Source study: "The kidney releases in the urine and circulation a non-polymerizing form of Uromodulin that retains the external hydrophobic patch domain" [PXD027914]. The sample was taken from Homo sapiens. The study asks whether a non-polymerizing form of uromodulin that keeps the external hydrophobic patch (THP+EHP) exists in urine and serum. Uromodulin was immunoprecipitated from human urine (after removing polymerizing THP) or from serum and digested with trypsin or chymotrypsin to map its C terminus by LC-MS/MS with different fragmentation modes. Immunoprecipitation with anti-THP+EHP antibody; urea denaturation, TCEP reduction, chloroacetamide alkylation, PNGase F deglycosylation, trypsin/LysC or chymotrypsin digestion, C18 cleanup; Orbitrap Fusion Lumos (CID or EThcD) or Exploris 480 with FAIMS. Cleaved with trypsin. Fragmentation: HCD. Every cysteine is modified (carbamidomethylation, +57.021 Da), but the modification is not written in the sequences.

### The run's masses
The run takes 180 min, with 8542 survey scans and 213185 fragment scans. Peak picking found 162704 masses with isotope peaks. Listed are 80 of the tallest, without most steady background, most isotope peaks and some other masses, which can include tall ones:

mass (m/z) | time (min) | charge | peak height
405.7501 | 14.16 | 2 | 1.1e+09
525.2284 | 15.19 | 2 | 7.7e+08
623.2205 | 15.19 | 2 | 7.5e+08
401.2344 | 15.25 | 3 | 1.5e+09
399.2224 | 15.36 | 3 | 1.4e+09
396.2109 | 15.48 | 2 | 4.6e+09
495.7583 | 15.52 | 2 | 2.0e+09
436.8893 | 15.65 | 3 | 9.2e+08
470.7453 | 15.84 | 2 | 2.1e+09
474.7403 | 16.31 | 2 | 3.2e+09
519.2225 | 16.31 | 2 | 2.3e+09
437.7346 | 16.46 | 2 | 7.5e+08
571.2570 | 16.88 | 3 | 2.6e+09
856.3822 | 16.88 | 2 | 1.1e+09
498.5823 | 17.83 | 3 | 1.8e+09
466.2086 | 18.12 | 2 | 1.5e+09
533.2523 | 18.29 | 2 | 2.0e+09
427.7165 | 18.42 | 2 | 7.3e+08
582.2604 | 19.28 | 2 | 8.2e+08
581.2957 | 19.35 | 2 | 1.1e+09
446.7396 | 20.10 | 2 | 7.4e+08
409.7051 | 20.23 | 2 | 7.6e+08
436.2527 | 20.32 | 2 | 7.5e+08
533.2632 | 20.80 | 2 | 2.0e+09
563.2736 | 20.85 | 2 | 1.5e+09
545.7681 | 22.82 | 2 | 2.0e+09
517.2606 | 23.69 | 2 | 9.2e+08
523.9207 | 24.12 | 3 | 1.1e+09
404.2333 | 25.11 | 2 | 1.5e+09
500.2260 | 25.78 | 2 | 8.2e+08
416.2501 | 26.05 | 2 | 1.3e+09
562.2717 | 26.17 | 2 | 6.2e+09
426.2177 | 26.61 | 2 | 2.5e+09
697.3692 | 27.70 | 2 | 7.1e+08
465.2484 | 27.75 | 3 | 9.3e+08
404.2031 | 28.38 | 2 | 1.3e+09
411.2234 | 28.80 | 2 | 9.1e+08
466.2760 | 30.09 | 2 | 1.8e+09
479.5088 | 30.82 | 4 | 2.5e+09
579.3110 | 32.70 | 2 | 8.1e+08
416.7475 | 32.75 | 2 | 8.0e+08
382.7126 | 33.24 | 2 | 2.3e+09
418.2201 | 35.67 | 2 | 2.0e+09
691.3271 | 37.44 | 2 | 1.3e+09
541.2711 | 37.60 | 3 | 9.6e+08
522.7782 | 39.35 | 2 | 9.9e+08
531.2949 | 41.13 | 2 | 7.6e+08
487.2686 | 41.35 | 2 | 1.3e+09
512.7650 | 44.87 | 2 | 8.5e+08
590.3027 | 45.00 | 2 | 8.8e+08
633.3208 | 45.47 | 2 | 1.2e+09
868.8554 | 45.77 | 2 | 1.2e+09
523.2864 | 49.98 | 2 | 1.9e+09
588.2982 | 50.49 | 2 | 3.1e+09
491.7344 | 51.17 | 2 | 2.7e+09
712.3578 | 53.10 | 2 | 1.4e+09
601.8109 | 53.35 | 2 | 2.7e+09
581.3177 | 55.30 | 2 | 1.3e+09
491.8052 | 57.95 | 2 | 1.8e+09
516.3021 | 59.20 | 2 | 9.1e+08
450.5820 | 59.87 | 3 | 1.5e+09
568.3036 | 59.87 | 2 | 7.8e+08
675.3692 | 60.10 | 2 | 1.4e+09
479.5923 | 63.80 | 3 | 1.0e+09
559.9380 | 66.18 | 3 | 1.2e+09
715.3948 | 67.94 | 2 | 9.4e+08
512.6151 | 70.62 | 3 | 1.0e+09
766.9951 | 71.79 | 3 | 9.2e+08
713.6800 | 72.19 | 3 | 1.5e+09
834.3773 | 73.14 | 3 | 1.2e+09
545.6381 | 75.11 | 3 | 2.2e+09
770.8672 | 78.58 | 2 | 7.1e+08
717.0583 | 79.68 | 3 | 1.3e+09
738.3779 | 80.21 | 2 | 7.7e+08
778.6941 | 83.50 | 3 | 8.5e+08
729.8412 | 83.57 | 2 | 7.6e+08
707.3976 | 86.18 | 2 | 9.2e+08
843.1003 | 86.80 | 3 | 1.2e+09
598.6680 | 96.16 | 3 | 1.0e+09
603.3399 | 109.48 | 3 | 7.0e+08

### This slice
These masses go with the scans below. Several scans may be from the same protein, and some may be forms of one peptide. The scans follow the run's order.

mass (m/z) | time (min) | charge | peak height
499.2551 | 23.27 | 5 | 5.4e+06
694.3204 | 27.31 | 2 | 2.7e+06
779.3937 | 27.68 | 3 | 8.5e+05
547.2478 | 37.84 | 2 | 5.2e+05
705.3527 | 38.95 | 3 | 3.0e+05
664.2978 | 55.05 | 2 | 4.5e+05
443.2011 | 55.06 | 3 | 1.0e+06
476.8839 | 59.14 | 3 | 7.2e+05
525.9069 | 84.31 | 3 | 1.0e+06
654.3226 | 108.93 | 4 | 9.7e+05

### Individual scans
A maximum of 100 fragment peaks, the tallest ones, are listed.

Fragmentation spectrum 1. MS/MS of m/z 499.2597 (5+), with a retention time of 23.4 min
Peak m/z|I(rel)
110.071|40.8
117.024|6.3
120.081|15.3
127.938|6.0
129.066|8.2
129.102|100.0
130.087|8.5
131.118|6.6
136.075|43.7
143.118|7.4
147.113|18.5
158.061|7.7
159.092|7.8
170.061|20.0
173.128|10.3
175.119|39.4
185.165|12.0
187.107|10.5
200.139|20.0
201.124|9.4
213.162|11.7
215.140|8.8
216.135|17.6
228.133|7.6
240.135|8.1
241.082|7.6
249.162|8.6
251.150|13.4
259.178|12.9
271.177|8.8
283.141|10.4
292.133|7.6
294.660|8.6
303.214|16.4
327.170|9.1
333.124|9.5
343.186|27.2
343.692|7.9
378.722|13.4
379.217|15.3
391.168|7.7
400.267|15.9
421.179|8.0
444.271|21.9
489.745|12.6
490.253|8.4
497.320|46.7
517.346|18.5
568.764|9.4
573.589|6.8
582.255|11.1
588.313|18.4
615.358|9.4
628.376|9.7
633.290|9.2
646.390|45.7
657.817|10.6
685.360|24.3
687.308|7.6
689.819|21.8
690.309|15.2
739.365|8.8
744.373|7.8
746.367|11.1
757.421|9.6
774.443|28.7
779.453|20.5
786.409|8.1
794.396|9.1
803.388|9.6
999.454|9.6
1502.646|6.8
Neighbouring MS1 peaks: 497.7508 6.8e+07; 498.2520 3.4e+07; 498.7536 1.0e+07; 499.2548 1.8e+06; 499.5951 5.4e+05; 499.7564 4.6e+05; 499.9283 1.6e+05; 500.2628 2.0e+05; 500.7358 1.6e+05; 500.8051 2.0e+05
Candidate sequences:
1. SKEQM(+15.99)ELHHQNLNLQETLKR, 0.99
From: Oxidized low-density lipoprotein receptor 1 (OLR1, P78380)
Fragment ions:
* 110.071 = imm H
* 175.119 = y1
* 200.139 = y3-NH3++
* 216.135 = b2
* 259.178 = y4++
* 303.214 = y2
* 327.170 = b3-H2O
* 378.722 = y6-H2O++
* 379.217 = y6-NH3++
* 444.271 = y7++
* 517.346 = y4
* 568.764 = b9++
* 628.376 = y5-H2O
* 646.390 = y5
* 689.819 = b11++
* 746.367 = b12++
* 757.421 = y6-NH3
* 774.443 = y6
* 803.388 = b13++
* 999.454 = b8

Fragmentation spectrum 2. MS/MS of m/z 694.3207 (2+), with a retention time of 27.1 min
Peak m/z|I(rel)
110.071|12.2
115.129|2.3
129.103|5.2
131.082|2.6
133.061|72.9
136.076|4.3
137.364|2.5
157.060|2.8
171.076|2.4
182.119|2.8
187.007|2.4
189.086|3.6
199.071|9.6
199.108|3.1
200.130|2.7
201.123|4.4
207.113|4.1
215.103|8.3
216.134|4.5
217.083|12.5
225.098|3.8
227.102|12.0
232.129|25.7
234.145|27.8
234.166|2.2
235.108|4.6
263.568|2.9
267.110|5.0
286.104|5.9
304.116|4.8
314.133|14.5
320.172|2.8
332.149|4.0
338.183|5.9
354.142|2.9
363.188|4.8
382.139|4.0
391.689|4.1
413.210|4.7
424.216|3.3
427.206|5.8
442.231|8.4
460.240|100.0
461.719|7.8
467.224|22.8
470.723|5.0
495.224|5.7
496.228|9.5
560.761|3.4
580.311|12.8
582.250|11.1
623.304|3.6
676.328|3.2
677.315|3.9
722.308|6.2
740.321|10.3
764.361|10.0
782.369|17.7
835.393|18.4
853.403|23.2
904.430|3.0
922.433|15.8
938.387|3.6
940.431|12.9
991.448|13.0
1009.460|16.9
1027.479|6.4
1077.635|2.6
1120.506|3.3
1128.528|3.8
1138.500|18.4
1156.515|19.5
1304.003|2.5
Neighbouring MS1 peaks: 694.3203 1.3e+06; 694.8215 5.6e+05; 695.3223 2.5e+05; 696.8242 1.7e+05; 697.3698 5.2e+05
Candidate sequences:
1. ISHELDSASSEVN, 0.99
From: Osteopontin (SPP1, P10451)
Fragment ions:
* 110.071 = imm H
* 133.061 = y1
* 189.086 = int(SE-CO)
* 199.071 = int(SE-H2O)
* 201.123 = b2
* 215.103 = y2-NH3
* 217.083 = int(SE)
* 225.098 = int(SH)
* 232.129 = y2
* 267.110 = int(HE)
* 286.104 = int(SSE-H2O)
* 304.116 = int(SSE)
* 320.172 = b3-H2O
* 338.183 = b3
* 354.142 = int(SHE)
* 391.689 = b7++
* 427.206 = b8++
* 461.719 = b9-H2O++
* 467.224 = b4
* 470.723 = b9++
* 495.224 = int(HELD)
* 580.311 = b5
* 764.361 = b7-H2O
* 782.369 = b7
* 835.393 = b8-H2O
* 853.403 = b8
* 922.433 = b9-H2O
* 940.431 = b9
* 1009.460 = b10-H2O
* 1027.479 = b10
* 1138.500 = b11-H2O
* 1156.515 = b11

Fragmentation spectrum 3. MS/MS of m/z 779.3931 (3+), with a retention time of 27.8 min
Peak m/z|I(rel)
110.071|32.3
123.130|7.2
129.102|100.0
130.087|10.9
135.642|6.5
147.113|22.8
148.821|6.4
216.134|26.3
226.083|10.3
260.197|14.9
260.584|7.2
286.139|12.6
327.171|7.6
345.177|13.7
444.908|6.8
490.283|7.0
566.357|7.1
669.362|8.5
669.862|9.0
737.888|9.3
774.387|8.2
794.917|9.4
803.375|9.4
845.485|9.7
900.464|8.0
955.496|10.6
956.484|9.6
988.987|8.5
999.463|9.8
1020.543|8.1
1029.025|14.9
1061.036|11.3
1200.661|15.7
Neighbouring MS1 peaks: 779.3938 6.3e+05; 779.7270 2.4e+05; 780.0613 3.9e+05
Compared with scan 1, this peptide measures about 156.10 Da lighter. Recurring here: scan 1's b2, b8 and b13++. Moved by the same mass: that scan's y2 to 147.113 (y1 here), y5 to 490.283 (y4 here).
Candidate sequences:
1. SKEQM(+15.99)ELHHQNLNLQETLK, 0.99
From: Oxidized low-density lipoprotein receptor 1 (OLR1, P78380)
Fragment ions:
* 110.071 = imm H
* 129.102 = y1-H2O
* 130.087 = y1-NH3
* 147.113 = y1
* 216.134 = b2
* 260.197 = y2
* 327.171 = b3-H2O
* 345.177 = b3
* 490.283 = y4
* 669.362 = y11++
* 669.862 = y11++ isotope
* 737.888 = y12++
* 803.375 = b13++
* 999.463 = b8
* 1029.025 = y17-CH4SO++
* 1061.036 = y17++
* 1200.661 = y10

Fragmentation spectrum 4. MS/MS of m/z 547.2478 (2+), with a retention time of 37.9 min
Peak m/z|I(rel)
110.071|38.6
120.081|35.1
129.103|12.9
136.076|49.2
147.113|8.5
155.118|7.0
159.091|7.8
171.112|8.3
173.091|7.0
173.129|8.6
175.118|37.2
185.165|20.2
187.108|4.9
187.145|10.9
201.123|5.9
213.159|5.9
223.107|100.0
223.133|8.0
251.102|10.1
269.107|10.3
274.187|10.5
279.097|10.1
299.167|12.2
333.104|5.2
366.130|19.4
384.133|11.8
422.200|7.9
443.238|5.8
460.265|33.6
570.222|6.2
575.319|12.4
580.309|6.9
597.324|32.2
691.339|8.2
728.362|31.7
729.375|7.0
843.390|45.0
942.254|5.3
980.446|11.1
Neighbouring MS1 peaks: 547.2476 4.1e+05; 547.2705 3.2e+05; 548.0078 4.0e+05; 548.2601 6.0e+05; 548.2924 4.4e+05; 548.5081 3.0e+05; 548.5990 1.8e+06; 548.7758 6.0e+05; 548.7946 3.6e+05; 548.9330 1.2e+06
Candidate sequences:
1. SYDMHWVR, 0.99
From: Immunoglobulin heavy variable 3-13 (IGHV3-13, P01766)
Fragment ions:
* 110.071 = imm H
* 136.076 = imm Y
* 159.091 = imm W
* 175.118 = y1
* 223.107 = a2
* 251.102 = b2
* 269.107 = int(MH)
* 274.187 = y2
* 279.097 = int(YD)
* 299.167 = y4++
* 366.130 = b3
* 384.133 = int(DMH)
* 422.200 = y6++
* 443.238 = y3-NH3
* 460.265 = y3
* 597.324 = y4
* 728.362 = y5
* 843.390 = y6

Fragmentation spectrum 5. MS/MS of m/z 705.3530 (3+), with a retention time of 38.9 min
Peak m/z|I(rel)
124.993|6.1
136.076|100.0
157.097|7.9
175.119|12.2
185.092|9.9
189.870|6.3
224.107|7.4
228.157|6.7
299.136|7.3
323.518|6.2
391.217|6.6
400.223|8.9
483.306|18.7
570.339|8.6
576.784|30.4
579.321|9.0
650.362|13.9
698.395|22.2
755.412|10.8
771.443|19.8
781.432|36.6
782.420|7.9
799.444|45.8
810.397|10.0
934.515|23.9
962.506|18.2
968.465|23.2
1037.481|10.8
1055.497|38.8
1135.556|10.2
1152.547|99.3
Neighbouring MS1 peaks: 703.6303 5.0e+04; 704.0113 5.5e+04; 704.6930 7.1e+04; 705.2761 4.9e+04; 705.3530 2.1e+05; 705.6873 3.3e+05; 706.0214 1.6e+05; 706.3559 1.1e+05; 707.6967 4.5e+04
Candidate sequences:
1. VRGAVSQTYPSGTCAYIQR, 0.99
From: Oxidized low-density lipoprotein receptor 1 (OLR1, P78380)
Fragment ions:
* 136.076 = imm Y
* 157.097 = int(PS-CO)
* 175.119 = y1
* 185.092 = int(PS)
* 391.217 = b8-H2O++
* 400.223 = b8++
* 483.306 = b5
* 570.339 = b6
* 576.784 = y10++
* 579.321 = y4
* 650.362 = y5
* 698.395 = b7
* 781.432 = b8-H2O
* 782.420 = b8-NH3
* 799.444 = b8
* 810.397 = y6
* 934.515 = a9
* 962.506 = b9
* 968.465 = y8
* 1037.481 = y9-H2O
* 1055.497 = y9
* 1152.547 = y10

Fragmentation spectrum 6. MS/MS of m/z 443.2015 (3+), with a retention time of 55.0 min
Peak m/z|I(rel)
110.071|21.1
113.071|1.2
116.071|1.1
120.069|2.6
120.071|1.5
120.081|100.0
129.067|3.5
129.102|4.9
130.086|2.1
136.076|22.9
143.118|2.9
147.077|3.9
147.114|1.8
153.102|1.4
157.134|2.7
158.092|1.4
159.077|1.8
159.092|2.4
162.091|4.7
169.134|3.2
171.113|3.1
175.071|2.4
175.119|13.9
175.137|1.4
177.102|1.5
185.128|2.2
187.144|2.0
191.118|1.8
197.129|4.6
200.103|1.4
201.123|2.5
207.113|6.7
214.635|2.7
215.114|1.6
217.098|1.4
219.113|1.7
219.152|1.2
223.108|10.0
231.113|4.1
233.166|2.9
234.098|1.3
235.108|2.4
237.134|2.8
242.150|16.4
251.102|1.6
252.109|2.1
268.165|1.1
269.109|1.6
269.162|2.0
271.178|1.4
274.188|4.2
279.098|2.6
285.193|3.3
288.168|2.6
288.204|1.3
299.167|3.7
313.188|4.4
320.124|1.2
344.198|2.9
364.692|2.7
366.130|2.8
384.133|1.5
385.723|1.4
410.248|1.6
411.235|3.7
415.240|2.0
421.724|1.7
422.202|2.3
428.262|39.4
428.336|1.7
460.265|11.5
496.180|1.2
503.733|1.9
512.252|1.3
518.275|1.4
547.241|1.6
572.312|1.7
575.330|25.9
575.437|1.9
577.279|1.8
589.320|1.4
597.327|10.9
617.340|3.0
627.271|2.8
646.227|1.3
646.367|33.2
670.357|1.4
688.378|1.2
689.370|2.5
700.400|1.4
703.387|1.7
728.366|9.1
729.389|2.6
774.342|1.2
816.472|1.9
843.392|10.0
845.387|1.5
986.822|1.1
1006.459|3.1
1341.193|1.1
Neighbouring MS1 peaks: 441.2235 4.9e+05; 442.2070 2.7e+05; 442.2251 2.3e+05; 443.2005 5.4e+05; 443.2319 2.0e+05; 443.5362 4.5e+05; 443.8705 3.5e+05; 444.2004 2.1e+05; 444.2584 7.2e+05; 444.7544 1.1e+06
Relative to scan 4, this peptide measures about 234.10 Da heavier. Recurring here: scan 4's y1, y2, y3, y4, y4++, y5, y6 and y6++.
Candidate sequences:
1. FSSYDMHWVR, 0.99
From: Immunoglobulin heavy variable 3-13 (IGHV3-13, P01766)
Fragment ions:
* 110.071 = imm H
* 120.081 = imm F
* 136.076 = imm Y
* 147.077 = int(SS-CO)
* 158.092 = y1-NH3
* 159.092 = imm W
* 175.071 = int(SS)
* 175.119 = y1
* 207.113 = a2
* 217.098 = b2-H2O
* 223.108 = int(SY-CO)
* 235.108 = b2
* 251.102 = int(SY)
* 274.188 = y2
* 279.098 = int(YD)
* 299.167 = y4++
* 364.692 = y5++
* 366.130 = int(SYD)
* 384.133 = int(DMH)
* 422.202 = y6++
* 460.265 = y3
* 503.733 = y7++
* 547.241 = y8++
* 597.327 = y4
* 728.366 = y5
* 843.392 = y6
* 1006.459 = y7

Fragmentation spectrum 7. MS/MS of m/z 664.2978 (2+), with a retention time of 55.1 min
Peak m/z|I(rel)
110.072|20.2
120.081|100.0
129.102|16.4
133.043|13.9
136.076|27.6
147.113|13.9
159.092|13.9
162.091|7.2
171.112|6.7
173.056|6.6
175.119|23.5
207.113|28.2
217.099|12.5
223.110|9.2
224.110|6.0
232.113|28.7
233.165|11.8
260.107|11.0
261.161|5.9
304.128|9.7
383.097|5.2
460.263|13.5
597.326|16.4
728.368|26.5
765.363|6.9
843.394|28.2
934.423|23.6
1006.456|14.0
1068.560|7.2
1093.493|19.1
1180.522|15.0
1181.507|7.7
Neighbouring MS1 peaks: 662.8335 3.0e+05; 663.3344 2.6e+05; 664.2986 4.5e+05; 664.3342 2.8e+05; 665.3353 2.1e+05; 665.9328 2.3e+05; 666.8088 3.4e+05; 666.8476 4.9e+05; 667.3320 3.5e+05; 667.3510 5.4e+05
Same neutral mass as scan 6, in a different charge state and at about the same time. Shared peaks include scan 6's y1, y3, y4, y5, y6 and y7.
Candidate sequences:
1. FSSYDMHWVR, 0.99
From: Immunoglobulin heavy variable 3-13 (IGHV3-13, P01766)
Fragment ions:
* 110.072 = imm H
* 120.081 = imm F
* 136.076 = imm Y
* 159.092 = imm W
* 175.119 = y1
* 207.113 = a2
* 217.099 = b2-H2O
* 304.128 = b3-H2O
* 460.263 = y3
* 597.326 = y4
* 728.368 = y5
* 843.394 = y6
* 1006.456 = y7
* 1093.493 = y8
* 1180.522 = y9

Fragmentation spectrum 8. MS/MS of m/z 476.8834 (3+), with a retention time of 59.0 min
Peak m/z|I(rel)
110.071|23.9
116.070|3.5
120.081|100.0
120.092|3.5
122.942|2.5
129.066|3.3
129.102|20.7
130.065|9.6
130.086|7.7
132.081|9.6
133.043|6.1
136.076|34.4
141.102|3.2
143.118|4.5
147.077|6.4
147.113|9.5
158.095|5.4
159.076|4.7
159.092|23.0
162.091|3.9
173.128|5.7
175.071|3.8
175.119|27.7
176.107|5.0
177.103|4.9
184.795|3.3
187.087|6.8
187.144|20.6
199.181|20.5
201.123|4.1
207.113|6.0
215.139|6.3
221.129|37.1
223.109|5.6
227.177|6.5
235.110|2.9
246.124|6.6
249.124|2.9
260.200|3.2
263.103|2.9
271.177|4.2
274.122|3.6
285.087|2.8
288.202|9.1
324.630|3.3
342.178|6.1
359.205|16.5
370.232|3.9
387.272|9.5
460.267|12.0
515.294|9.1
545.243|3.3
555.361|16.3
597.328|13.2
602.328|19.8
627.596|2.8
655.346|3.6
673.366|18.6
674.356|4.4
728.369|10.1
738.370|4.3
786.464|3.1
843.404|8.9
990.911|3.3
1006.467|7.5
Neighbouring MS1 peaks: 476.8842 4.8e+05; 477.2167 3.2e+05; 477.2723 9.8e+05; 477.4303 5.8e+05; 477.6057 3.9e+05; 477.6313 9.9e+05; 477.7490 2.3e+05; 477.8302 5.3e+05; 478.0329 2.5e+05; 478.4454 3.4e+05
Against scan 6, the neutral mass is about 101.05 Da heavier. The peaks in common include scan 6's y1, y3, y4, y5, y6 and y7.
Candidate sequences:
1. TFSSYDMHWVR, 0.99
From: Immunoglobulin heavy variable 3-13 (IGHV3-13, P01766)
Fragment ions:
* 110.071 = imm H
* 120.081 = imm F
* 136.076 = imm Y
* 147.077 = int(SS-CO)
* 158.095 = y1-NH3
* 159.092 = imm W
* 175.071 = int(SS)
* 175.119 = y1
* 207.113 = int(FS-CO)
* 221.129 = a2
* 235.110 = int(FS)
* 249.124 = b2
* 460.267 = y3
* 597.328 = y4
* 728.369 = y5
* 843.404 = y6
* 1006.467 = y7

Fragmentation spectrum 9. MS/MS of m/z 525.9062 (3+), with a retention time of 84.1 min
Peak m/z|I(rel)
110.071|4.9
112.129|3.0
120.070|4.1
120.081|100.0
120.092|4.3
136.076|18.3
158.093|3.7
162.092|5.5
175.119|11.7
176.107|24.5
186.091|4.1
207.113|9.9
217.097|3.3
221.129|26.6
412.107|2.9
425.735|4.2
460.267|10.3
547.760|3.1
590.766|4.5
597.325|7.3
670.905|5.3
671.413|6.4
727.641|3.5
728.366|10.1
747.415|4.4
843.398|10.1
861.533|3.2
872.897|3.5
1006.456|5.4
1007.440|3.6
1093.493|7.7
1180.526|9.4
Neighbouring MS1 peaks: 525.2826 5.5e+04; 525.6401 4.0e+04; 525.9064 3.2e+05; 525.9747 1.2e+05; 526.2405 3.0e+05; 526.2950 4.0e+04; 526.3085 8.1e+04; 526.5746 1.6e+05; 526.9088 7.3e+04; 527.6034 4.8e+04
Compared with scan 8, this peptide measures about 147.07 Da heavier. Shared peaks include scan 8's y1, y3, y4, y5, y6 and y7.
Candidate sequences:
1. FTFSSYDMHWVR, 0.99
From: Immunoglobulin heavy variable 3-13 (IGHV3-13, P01766)
Fragment ions:
* 110.071 = imm H
* 120.081 = imm F
* 136.076 = imm Y
* 158.093 = y1-NH3
* 175.119 = y1
* 221.129 = a2
* 460.267 = y3
* 590.766 = y9++
* 597.325 = y4
* 728.366 = y5
* 843.398 = y6
* 1006.456 = y7
* 1093.493 = y8
* 1180.526 = y9

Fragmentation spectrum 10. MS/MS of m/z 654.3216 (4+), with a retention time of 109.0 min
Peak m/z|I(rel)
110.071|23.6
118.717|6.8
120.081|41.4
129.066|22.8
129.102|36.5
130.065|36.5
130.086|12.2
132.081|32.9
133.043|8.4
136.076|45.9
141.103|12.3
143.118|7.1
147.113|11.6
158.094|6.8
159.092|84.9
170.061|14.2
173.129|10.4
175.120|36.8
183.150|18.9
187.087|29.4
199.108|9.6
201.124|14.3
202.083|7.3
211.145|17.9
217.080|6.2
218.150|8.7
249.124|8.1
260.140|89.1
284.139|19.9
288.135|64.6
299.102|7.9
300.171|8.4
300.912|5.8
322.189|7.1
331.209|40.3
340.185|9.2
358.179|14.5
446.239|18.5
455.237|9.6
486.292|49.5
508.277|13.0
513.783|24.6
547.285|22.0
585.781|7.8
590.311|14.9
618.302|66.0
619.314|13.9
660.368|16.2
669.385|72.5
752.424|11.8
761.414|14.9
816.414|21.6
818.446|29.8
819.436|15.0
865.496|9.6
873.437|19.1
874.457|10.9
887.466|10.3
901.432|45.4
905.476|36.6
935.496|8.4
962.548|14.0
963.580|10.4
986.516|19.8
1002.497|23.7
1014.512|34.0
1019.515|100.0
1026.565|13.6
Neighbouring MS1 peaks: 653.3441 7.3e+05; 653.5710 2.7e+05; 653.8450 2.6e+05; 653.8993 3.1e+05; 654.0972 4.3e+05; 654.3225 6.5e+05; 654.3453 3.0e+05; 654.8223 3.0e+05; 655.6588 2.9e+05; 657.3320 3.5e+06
Candidate sequences:
1. RNPSYPWLWEDGSPLM(+15.99)PHLFR, 0.99
From: Oxidized low-density lipoprotein receptor 1 (OLR1, P78380)
Fragment ions:
* 110.071 = imm H
* 120.081 = imm F
* 136.076 = imm Y
* 158.094 = y1-NH3
* 159.092 = imm W
* 175.120 = y1
* 322.189 = y2
* 358.179 = b6++
* 455.237 = b4
* 513.783 = y8++
* 590.311 = a5
* 618.302 = b5
* 669.385 = y5
* 752.424 = y6-CH4SO
* 816.414 = y6
* 873.437 = a7
* 901.432 = b7
* 1014.512 = b8
* 1026.565 = y8

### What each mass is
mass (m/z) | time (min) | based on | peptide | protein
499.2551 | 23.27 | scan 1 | SKEQM(+15.99)ELHHQNLNLQETLKR | OLR1
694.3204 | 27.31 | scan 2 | ISHELDSASSEVN | SPP1
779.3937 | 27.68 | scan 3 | SKEQM(+15.99)ELHHQNLNLQETLK | OLR1
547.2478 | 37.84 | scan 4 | SYDMHWVR | IGHV3-13
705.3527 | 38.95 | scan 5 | VRGAVSQTYPSGTCAYIQR | OLR1
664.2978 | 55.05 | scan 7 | FSSYDMHWVR | IGHV3-13
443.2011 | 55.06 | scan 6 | FSSYDMHWVR | IGHV3-13
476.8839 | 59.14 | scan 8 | TFSSYDMHWVR | IGHV3-13
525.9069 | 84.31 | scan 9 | FTFSSYDMHWVR | IGHV3-13
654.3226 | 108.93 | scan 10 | RNPSYPWLWEDGSPLM(+15.99)PHLFR | OLR1

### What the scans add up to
- Scans 1, 3, 5 and 10: 4 peptides of Oxidized low-density lipoprotein receptor 1 (OLR1, P78380). These scans cover residues 117-136 and 209-248 of its 273 residues.
- Scans 4, 6, 7, 8 and 9: 4 peptides of Immunoglobulin heavy variable 3-13 (IGHV3-13, P01766). These scans cover residues 46-57 of its 116 residues.